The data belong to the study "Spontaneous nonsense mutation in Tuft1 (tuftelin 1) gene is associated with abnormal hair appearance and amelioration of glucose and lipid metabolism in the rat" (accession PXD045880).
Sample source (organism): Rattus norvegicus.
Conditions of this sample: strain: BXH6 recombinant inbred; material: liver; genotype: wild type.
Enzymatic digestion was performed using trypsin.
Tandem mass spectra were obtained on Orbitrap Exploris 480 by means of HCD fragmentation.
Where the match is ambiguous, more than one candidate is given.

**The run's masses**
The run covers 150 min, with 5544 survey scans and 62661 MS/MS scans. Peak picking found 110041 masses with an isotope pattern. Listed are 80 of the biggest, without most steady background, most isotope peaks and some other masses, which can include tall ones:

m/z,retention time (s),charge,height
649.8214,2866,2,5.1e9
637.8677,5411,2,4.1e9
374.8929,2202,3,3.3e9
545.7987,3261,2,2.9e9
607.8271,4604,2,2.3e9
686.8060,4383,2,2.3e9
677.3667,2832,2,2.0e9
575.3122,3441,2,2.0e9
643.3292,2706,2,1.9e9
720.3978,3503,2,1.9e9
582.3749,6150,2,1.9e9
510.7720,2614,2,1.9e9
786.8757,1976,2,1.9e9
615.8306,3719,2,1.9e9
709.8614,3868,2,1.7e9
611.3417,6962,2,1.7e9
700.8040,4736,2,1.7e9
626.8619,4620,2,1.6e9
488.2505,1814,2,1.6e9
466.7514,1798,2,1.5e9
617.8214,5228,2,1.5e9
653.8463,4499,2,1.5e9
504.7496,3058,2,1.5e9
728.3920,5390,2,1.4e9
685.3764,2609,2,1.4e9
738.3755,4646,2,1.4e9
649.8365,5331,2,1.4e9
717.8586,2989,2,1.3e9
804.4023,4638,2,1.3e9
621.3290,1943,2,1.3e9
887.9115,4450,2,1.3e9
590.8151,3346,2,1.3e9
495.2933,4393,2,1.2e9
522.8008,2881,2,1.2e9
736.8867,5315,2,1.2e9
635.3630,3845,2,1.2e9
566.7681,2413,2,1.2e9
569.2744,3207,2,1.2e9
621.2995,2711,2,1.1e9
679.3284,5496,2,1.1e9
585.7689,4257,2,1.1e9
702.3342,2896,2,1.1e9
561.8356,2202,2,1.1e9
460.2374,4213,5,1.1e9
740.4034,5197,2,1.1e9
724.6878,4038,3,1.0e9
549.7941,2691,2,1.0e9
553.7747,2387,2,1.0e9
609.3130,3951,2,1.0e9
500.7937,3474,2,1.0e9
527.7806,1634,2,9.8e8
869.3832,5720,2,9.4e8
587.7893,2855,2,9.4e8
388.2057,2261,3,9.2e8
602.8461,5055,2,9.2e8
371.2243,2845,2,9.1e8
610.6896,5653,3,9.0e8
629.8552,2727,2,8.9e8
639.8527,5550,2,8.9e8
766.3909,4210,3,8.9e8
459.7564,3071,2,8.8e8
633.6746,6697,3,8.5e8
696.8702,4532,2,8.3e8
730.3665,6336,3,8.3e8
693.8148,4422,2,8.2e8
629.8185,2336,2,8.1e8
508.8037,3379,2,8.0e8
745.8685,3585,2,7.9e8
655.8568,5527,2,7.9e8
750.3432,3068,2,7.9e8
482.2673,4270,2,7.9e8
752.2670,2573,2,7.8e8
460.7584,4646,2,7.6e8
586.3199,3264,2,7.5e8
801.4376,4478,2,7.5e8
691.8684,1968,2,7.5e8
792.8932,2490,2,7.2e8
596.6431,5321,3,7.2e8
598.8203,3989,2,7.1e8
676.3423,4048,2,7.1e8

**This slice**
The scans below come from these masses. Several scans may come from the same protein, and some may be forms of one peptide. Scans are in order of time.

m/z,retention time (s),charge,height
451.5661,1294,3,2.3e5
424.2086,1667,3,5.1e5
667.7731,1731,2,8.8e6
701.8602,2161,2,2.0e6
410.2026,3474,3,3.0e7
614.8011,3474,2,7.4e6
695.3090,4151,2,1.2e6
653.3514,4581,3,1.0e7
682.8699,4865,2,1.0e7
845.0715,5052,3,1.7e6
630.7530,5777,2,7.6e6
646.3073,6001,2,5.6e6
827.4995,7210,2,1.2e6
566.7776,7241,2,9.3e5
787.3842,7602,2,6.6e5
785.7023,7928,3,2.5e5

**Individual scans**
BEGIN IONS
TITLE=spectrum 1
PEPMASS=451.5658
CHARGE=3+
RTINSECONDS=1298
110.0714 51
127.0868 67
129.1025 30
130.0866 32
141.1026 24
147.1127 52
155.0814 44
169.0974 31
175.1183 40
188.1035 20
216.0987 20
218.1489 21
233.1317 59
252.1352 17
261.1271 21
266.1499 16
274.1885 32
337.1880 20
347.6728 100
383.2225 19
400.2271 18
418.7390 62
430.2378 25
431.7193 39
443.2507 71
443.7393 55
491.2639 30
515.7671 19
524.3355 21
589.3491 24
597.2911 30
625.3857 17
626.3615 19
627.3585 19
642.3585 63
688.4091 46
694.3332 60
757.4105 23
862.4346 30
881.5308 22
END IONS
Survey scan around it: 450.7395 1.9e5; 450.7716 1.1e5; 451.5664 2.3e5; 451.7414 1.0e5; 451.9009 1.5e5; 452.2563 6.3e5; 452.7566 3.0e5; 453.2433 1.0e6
Peak annotations:
175.1183 → y1 +R
597.2911 → y7
694.3332 → y8 +P
347.6728 → y8^2
862.4346 → y10 +PA
431.7193 → y10^2
515.7671 → y12^2 +PA
155.0814 → b2 +GP
252.1352 → b3 +P
491.2639 → b6 +APA
127.0868 → a2
266.1499 → internal-PPA
337.1880 → internal-PAPA
110.0714 → imm H
First choice: GPPAPAPAPGGGGGHR [very likely]
Protein: Zinc finger protein, multitype 1 (Zfpm1, D4A168)

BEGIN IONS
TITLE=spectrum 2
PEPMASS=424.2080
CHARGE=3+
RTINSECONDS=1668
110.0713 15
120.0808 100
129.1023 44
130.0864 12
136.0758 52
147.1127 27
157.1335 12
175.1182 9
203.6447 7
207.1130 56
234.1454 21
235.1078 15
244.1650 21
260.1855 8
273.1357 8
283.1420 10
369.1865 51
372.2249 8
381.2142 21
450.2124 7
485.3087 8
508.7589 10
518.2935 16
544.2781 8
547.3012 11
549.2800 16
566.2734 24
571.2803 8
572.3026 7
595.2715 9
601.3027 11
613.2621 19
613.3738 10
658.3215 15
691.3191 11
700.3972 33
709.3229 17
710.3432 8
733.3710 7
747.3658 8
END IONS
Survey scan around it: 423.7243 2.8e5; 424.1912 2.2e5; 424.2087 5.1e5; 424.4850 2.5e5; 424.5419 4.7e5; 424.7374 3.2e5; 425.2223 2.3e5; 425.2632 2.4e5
Peak annotations:
147.1127 → y1 +K
234.1454 → y2 +S
381.2142 → y3 +F
544.2781 → y4 +Y
601.3027 → y5 +G
658.3215 → y6 +G
129.1023 → y1-H2O
130.0864 → y1-NH3
369.1865 → b3-H2O
709.3229 → b7-H2O
207.1130 → internal-FS-CO
235.1078 → internal-FS
120.0808 → imm F
136.0758 → imm Y
First choice: ETRPEGGYFSK [near certain]
Protein: Paralemmin A kinase anchor protein (Pakap, A0A8I6A5A3)

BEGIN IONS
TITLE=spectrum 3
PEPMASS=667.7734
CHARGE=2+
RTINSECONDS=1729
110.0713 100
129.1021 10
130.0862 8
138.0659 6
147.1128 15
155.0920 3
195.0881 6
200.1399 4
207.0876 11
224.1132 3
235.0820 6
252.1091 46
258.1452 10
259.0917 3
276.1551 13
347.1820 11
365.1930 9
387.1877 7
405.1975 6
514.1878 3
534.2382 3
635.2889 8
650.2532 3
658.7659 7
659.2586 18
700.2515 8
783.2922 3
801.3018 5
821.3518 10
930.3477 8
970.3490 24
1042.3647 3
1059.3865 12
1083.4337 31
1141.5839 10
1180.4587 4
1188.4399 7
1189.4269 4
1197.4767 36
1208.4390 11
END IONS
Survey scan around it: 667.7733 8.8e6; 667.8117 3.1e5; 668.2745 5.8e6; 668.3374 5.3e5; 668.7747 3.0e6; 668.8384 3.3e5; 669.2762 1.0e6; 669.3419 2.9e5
Peak annotations:
147.1128 → y1 +K
276.1551 → y2 +E
405.1975 → y3 +E
534.2382 → y4 +E
635.2889 → y5 +T
821.3518 → y7 +GE
970.3490 → y8 +C(mmts)
1083.4337 → y9 +L
1197.4767 → y10 +N
252.1091 → b2 +HN
365.1930 → b3 +L
514.1878 → b4 +C(mmts)
700.2515 → b6 +GE
801.3018 → b7 +T
930.3477 → b8 +E
1059.3865 → b9 +E
1188.4399 → b10 +E
129.1021 → y1-H2O
130.0862 → y1-NH3
258.1452 → y2-H2O
387.1877 → y3-H2O
1180.4587 → y10-NH3
235.0820 → b2-NH3
347.1820 → b3-H2O
783.2922 → b7-H2O
1042.3647 → b9-NH3
224.1132 → a2
658.7659 → precursor-H2O^2
659.2586 → precursor-NH3^2
259.0917 → internal-EE
110.0713 → imm H
First choice: HNLC(mmts)GETEEEK [near certain]
Protein: Glutathione S-transferase Mu 4 (Gstm4, Q5BK56)

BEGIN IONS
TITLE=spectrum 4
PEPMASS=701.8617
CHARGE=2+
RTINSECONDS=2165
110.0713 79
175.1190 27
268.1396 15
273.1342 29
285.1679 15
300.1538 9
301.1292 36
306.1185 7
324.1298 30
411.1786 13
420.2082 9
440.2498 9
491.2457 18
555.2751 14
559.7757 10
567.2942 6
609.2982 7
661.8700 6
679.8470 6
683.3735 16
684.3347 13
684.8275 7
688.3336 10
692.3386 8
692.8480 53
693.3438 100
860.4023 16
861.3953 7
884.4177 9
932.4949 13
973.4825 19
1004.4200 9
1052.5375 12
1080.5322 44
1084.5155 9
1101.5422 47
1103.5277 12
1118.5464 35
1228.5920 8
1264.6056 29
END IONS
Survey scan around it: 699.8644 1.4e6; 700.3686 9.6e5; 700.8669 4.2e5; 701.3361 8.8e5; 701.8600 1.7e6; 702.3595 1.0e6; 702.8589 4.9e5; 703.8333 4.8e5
Peak annotations:
175.1190 → y1 +R
1118.5464 → y10
559.7757 → y10^2
285.1679 → b2 +QR
567.2942 → b5 +PGQ
1228.5920 → b11
268.1396 → b2-NH3
692.8480 → precursor-H2O^2
693.3438 → precursor-NH3^2
First choice: QRPGQQIATC(mmts)VR [very likely]
Protein: Cold shock domain-containing protein E1 (Csde1, P18395)
Probable co-eluting peptide: HYQINQQWER [z=2] - b2 301.1292, y6 860.4023, y7 973.4825, y8 1101.5422, y9 1264.6056

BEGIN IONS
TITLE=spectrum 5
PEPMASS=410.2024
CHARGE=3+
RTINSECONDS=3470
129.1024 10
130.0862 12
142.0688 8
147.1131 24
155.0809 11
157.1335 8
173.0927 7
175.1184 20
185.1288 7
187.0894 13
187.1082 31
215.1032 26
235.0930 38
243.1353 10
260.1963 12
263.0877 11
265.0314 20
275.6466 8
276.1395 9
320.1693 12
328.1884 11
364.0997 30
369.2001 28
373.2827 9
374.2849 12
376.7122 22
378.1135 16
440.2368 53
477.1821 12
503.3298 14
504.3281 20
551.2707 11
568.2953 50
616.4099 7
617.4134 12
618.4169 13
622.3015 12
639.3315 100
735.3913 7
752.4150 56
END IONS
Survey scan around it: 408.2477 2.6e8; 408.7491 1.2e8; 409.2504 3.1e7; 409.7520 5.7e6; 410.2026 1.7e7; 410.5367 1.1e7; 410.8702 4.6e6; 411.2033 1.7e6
Peak annotations:
175.1184 → y1 +R
369.2001 → y3 +GH
440.2368 → y4 +A
568.2953 → y5 +Q
639.3315 → y6 +A
320.1693 → y6^2
752.4150 → y7 +L
376.7122 → y7^2
263.0877 → b2 +LC(mmts)
378.1135 → b3 +D
477.1821 → b4 +V
551.2707 → y5-NH3
276.1395 → y5-NH3^2
622.3015 → y6-NH3
735.3913 → y7-NH3
235.0930 → a2
157.1335 → internal-LA-CO
185.1288 → internal-LA
187.1082 → internal-DV-CO
215.1032 → internal-DV
265.0314 → internal-C(mmts)D
328.1884 → internal-DVL
364.0997 → internal-C(mmts)DV
First choice: LC(mmts)DVLAQAGHR [near certain]
Protein: Sulfite oxidase, mitochondrial (Suox, Q07116)

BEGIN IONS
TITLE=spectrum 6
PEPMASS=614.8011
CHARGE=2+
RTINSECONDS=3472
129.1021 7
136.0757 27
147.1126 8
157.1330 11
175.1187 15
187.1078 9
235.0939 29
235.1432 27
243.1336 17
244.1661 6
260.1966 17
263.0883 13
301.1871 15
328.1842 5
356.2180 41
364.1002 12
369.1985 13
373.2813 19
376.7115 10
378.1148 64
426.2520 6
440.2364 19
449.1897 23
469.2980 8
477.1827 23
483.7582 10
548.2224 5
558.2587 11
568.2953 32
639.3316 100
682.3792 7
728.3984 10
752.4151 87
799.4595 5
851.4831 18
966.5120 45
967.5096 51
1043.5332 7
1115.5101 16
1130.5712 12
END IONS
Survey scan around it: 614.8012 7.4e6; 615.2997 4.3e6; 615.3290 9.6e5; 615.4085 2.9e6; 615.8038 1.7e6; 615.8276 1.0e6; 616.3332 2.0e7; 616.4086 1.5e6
The same neutral mass as scan 5, at another charge and at about the same time. Recurring here: scan 5's b4, y1, y3, y4, y5, y6, y7 and y7^2.
Peak annotations:
175.1187 → y1 +R
369.1985 → y3 +GH
440.2364 → y4 +A
568.2953 → y5 +Q
639.3316 → y6 +A
752.4151 → y7 +L
376.7115 → y7^2
851.4831 → y8 +V
966.5120 → y9 +D
483.7582 → y9^2
1115.5101 → y10 +C(mmts)
558.2587 → y10^2
263.0883 → b2 +LC(mmts)
378.1148 → b3 +D
477.1827 → b4 +V
235.0939 → a2
449.1897 → a4
328.1842 → internal-DVL
364.1002 → internal-C(mmts)DV
967.5096 → y9 iso1
First choice: LC(mmts)DVLAQAGHR [near certain]
Protein: Sulfite oxidase, mitochondrial (Suox, Q07116)

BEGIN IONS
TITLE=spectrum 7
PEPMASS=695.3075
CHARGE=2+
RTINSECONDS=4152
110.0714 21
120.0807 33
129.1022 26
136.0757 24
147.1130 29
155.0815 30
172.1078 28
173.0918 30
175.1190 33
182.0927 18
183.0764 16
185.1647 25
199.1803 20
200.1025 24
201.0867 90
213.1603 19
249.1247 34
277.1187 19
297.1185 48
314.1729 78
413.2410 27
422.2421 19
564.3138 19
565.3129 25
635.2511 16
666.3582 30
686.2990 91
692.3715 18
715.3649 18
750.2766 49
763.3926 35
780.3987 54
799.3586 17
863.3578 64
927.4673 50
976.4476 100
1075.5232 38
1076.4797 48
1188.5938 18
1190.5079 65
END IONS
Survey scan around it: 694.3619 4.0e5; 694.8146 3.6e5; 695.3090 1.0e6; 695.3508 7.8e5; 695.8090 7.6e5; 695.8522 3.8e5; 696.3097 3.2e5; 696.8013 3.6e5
Peak annotations:
175.1190 → y1 +R
565.3129 → y4 +NYL
666.3582 → y5 +T
780.3987 → y6 +N
927.4673 → y7 +F
1190.5079 → y9 +NC(mmts)
200.1025 → b2 +QA
182.0927 → b2-H2O
183.0764 → b2-NH3
297.1185 → b3-NH3
172.1078 → a2
686.2990 → precursor-H2O^2
120.0807 → imm F
136.0757 → imm Y
First choice: QANC(mmts)FNTNYLR [near certain]
Protein: Extracellular matrix protein 1 (Ecm1, Q62894)

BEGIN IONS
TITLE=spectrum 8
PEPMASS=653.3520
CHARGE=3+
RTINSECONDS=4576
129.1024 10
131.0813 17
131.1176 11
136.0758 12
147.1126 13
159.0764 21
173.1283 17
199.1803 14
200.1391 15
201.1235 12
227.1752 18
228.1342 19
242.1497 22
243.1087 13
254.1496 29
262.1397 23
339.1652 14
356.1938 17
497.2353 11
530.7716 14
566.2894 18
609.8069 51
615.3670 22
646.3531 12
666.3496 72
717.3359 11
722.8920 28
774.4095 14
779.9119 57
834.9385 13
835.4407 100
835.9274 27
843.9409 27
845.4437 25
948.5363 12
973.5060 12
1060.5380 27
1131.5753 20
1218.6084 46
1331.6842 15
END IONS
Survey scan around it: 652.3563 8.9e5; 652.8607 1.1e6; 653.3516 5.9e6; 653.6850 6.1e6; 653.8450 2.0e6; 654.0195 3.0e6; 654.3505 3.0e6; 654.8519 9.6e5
Peak annotations:
147.1126 → y1 +K
262.1397 → y2 +D
646.3531 → y5 +LRD
774.4095 → y6 +Q
845.4437 → y7 +A
973.5060 → y8 +Q
1060.5380 → y9 +S
530.7716 → y9^2
1131.5753 → y10 +A
566.2894 → y10^2
1218.6084 → y11 +S
609.8069 → y11^2
1331.6842 → y12 +L
666.3496 → y12^2
722.8920 → y13^2 +L
779.9119 → y14^2 +N
843.9409 → y15^2 +Q
159.0764 → b2 +AS
129.1024 → y1-H2O
834.9385 → y15-H2O^2
254.1496 → b3-H2O
497.2353 → b5-NH3
131.0813 → a2
173.1283 → internal-SL-CO
199.1803 → internal-LL-CO
200.1391 → internal-NL-CO
201.1235 → internal-SL
227.1752 → internal-LL
228.1342 → internal-NL
242.1497 → internal-LQ
243.1087 → internal-QN
356.1938 → internal-LQN
First choice: ASLQNLLSASQAQLRDDK [near certain]
Protein: Fumarylacetoacetase (Fah, P25093)

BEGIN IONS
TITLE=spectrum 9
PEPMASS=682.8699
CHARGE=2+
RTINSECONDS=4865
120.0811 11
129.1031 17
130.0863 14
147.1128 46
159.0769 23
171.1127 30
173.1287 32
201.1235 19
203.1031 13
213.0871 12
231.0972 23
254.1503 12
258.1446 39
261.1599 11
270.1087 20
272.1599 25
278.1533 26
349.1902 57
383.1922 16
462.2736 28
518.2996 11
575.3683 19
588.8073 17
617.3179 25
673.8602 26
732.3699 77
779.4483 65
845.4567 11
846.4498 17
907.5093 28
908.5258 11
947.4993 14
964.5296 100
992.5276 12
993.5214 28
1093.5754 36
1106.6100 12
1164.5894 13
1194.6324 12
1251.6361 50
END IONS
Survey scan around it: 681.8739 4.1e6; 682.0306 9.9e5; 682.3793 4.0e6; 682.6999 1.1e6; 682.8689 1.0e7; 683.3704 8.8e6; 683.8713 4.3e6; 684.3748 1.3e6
Peak annotations:
147.1128 → y1 +K
278.1533 → y2 +M
349.1902 → y3 +A
462.2736 → y4 +I
779.4483 → y7 +GFL
907.5093 → y8 +Q
964.5296 → y9 +G
1093.5754 → y10 +E
1251.6361 → y12 +GT
171.1127 → b2 +IG
272.1599 → b3 +T
129.1031 → y1-H2O
130.0863 → y1-NH3
947.4993 → y9-NH3
588.8073 → y11-H2O^2
617.3179 → y12-H2O^2
254.1503 → b3-H2O
383.1922 → b4-H2O
673.8602 → precursor-H2O^2
159.0769 → internal-GT
203.1031 → internal-TE-CO
213.0871 → internal-TE-H2O
231.0972 → internal-TE
261.1599 → internal-FL
120.0811 → imm F
First choice: IGTEGQGFLIAMK [near certain]
Protein: Isobutyryl-CoA dehydrogenase, mitochondrial (Acad8, A0A8I5ZQL5)

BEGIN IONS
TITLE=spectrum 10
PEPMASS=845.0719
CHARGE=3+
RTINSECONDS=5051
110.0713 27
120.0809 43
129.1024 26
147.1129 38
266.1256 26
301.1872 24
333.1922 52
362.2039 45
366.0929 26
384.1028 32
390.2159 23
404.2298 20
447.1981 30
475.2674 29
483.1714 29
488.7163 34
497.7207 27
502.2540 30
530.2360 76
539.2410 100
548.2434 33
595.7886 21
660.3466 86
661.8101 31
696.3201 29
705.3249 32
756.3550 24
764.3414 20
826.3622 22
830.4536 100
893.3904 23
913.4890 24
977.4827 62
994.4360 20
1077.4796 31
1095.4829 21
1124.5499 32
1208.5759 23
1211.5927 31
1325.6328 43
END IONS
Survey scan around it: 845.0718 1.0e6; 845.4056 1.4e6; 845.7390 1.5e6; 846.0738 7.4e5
Peak annotations:
147.1129 → y1 +K
333.1922 → y2 +W
404.2298 → y3 +A
475.2674 → y4 +A
660.3466 → y6 +GQ
830.4536 → y8 +GL
977.4827 → y9 +M(ox)
1124.5499 → y10 +F
1211.5927 → y11 +S
1325.6328 → y12 +N
266.1256 → b2 +HQ
502.2540 → b4 +HV
764.3414 → b6 +FD
893.3904 → b7 +E
447.1981 → b7^2
994.4360 → b8 +T
497.7207 → b8^2
1095.4829 → b9 +T
548.2434 → b9^2
1208.5759 → b10 +L
661.8101 → b11^2 +N
705.3249 → b12^2 +S
129.1024 → y1-H2O
913.4890 → y9-CH4SO
488.7163 → b8-H2O^2
1077.4796 → b9-H2O
539.2410 → b9-H2O^2
595.7886 → b10-H2O^2
696.3201 → b12-H2O^2
110.0713 → imm H
120.0809 → imm F
First choice: HQHVFDETTLNSFM(ox)GLGQAAWK [near certain]
Protein: Fumarylacetoacetase (Fah, P25093)

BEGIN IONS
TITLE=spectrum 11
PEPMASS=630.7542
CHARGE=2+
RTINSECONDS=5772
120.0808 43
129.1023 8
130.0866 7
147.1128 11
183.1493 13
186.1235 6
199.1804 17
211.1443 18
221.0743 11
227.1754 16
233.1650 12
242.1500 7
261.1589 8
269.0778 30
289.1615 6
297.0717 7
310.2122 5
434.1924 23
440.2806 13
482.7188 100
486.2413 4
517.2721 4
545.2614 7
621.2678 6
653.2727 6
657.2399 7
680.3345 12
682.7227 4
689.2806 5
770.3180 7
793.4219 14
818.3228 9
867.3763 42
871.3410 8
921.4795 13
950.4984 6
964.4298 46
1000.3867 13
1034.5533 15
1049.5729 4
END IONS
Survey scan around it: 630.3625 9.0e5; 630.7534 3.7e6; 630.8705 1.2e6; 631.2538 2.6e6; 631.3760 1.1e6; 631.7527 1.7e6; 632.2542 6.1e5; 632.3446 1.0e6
Peak annotations:
147.1128 → y1 +K
657.2399 → y5
770.3180 → y6 +L
867.3763 → y7 +P
434.1924 → y7^2
964.4298 → y8 +P
482.7188 → y8^2
297.0717 → b2 +FC(mmts)
129.1023 → y1-H2O
130.0866 → y1-NH3
269.0778 → a2
183.1493 → internal-PL-CO
211.1443 → internal-PL
689.2806 → internal-PPLC(mmts)TM
120.0808 → imm F
First choice: FC(mmts)PPLC(mmts)TMEK [near certain]
Protein: Isobutyryl-CoA dehydrogenase, mitochondrial (Acad8, A0A8I5ZQL5)

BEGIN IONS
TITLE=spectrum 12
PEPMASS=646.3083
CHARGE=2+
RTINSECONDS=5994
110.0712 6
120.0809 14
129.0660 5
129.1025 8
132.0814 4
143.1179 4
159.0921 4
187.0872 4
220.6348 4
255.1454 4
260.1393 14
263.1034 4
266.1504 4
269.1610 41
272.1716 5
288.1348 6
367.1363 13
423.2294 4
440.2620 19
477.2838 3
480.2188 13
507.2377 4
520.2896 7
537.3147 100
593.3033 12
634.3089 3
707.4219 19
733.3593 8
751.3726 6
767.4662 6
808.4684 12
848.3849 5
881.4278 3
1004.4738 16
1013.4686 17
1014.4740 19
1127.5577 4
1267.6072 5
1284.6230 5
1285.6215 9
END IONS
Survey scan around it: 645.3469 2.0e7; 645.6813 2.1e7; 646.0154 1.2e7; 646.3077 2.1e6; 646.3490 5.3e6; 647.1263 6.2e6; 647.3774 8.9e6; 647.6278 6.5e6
Peak annotations:
423.2294 → y3 +FEK
733.3593 → y5 +YF
848.3849 → y6 +D
1004.4738 → y8 +GV
288.1348 → b2 +TW
129.1025 → y1-H2O
260.1393 → a2
120.0809 → imm F
159.0921 → imm W
First choice: TWGVDYFFEK [very likely]
Protein: Thiopurine S-methyltransferase (Tpmt, Q9Z0T0)
Probable co-eluting peptide: DNHLLGTFDLTGIPPAPR [z=3] - y2 272.1716, b3 367.1363, y4 440.2620, b4 480.2188, y5 537.3147, b5 593.3033, y7 707.4219, b7 751.3726, y8 808.4684, b9 1013.4686, b12 1284.6230

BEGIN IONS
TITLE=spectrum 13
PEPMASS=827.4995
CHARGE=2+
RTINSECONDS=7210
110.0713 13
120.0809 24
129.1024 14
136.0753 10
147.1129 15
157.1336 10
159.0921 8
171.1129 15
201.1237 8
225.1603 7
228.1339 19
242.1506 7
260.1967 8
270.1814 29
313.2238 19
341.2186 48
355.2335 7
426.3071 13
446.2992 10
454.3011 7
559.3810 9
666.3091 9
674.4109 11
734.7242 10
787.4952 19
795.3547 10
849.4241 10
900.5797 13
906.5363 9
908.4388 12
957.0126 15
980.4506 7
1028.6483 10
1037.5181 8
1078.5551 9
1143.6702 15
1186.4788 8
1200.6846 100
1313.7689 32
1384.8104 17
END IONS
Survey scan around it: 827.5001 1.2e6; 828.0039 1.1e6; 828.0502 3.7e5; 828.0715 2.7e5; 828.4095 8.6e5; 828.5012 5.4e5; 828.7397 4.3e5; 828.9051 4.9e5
Peak annotations:
147.1129 → y1 +K
260.1967 → y2 +I
446.2992 → y4 +SV
559.3810 → y5 +L
674.4109 → y6 +D
787.4952 → y7 +L
900.5797 → y8 +I
1028.6483 → y9 +Q
1143.6702 → y10 +D
1200.6846 → y11 +G
1313.7689 → y12 +I
1384.8104 → y13 +A
171.1129 → b2 +IG
270.1814 → b3 +V
341.2186 → b4 +A
454.3011 → b5 +I
129.1024 → y1-H2O
313.2238 → a4
426.3071 → a5
201.1237 → internal-LS
228.1339 → internal-GVA
242.1506 → internal-QI
355.2335 → internal-QIL
First choice: IGVAIGDQILDLSVIK [near certain]
Protein: Fumarylacetoacetase (Fah, P25093)

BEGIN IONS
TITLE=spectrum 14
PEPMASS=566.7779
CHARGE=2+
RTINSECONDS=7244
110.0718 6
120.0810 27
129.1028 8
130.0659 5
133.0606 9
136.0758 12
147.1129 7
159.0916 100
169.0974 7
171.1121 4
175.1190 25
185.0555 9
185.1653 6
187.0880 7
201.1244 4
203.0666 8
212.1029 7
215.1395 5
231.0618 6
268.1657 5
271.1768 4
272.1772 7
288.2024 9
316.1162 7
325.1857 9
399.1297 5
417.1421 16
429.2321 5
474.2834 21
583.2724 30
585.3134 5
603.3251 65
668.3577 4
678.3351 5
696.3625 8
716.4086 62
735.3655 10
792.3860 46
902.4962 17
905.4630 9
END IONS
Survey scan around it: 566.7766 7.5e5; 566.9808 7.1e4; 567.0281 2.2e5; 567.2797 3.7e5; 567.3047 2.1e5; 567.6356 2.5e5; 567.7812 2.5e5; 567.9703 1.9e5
Peak annotations:
175.1190 → y1 +R
288.2024 → y2 +L
474.2834 → y3 +W
603.3251 → y4 +E
716.4086 → y5 +L
902.4962 → y6 +W
231.0618 → b2 +DD
417.1421 → b3 +W
271.1768 → y2-NH3
585.3134 → y4-H2O
399.1297 → b3-H2O
203.0666 → a2
159.0916 → imm W
First choice: DDWLEWLR [near certain]
Protein: Serine/threonine-protein kinase mTOR (Mtor, P42346)

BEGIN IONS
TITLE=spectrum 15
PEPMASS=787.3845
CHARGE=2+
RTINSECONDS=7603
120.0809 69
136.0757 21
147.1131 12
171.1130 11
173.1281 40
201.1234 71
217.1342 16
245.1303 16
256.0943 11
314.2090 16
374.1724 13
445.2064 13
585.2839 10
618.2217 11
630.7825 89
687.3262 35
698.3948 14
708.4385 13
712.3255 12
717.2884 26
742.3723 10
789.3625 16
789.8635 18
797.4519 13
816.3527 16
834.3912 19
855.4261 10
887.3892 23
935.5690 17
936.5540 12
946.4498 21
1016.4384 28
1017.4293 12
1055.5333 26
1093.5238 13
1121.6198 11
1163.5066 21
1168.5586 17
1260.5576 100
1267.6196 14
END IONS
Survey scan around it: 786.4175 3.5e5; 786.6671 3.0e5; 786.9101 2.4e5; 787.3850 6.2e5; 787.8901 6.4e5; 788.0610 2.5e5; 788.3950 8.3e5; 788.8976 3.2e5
Peak annotations:
618.2217 → y4
717.2884 → y5 +V
816.3527 → y6 +V
887.3892 → y7 +A
1016.4384 → y8 +E
1163.5066 → y9 +F
1260.5576 → y10 +P
630.7825 → y10^2
687.3262 → y11^2 +L
201.1234 → b2 +SI
314.2090 → b3 +L
173.1281 → a2
171.1130 → internal-AV
217.1342 → internal-PF-CO
245.1303 → internal-PF
374.1724 → internal-PFE
445.2064 → internal-PFEA
120.0809 → imm F
136.0757 → imm Y
First choice: SILPFEAVVC(mmts)MYR [near certain]
Protein: Retinol dehydrogenase 10 (Rdh10, Q80ZF7)

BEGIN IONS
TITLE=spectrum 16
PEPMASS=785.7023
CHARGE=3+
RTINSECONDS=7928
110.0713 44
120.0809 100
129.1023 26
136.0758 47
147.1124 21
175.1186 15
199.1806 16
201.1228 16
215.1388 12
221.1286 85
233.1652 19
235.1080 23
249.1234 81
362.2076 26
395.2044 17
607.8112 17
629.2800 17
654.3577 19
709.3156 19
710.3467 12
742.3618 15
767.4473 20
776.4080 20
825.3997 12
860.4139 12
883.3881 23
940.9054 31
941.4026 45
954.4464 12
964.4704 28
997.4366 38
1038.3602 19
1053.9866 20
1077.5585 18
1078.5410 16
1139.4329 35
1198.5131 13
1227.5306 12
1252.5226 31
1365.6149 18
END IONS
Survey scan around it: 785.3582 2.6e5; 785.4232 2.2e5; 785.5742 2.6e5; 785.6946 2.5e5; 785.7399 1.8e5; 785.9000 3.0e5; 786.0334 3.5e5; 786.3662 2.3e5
Peak annotations:
175.1186 → y1 +R
395.2044 → y3 +GY
1139.4329 → y10
1252.5226 → y11 +I
1365.6149 → y12 +I
883.3881 → y16^2
940.9054 → y17^2 +D
997.4366 → y18^2 +L
1053.9866 → y19^2 +L
249.1234 → b2 +TF
362.2076 → b3 +L
221.1286 → a2
215.1388 → internal-IT
110.0713 → imm H
120.0809 → imm F
136.0758 → imm Y
941.4026 → y17^2 iso1
First choice: TFLLDGDEVIITGHC(mmts)QGDGYR [very likely]
Protein: Fumarylacetoacetase (Fah, P25093)

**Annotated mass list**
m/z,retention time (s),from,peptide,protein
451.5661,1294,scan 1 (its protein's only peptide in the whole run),GPPAPAPAPGGGGGHR,Zfpm1 (rests on one peptide)
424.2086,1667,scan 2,ETRPEGGYFSK,Pakap
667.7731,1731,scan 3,HNLC(mmts)GETEEEK,Gstm4
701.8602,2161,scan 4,QRPGQQIATC(mmts)VR,Csde1
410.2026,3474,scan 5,LC(mmts)DVLAQAGHR,Suox
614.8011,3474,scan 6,LC(mmts)DVLAQAGHR,Suox
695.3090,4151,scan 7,QANC(mmts)FNTNYLR,Ecm1
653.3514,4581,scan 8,ASLQNLLSASQAQLRDDK,Fah
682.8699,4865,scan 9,IGTEGQGFLIAMK,Acad8
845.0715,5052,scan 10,HQHVFDETTLNSFM(ox)GLGQAAWK,Fah
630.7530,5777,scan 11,FC(mmts)PPLC(mmts)TMEK,Acad8
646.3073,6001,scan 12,TWGVDYFFEK,Tpmt
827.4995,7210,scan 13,IGVAIGDQILDLSVIK,Fah
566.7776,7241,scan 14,DDWLEWLR,Mtor
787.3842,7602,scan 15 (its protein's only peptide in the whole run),SILPFEAVVC(mmts)MYR,Rdh10 (rests on one peptide)
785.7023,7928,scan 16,TFLLDGDEVIITGHC(mmts)QGDGYR,Fah

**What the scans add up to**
- Scans 8, 10, 13 and 16: 4 peptides of Fumarylacetoacetase (Fah, P25093). These scans cover residues 32-47, 58-79, 83-100 and 382-402 of its 419 residues.
- Scans 9 and 11: 2 peptides of Isobutyryl-CoA dehydrogenase, mitochondrial (Acad8, A0A8I5ZQL5). These scans cover residues 143-152 and 257-269 of its 413 residues.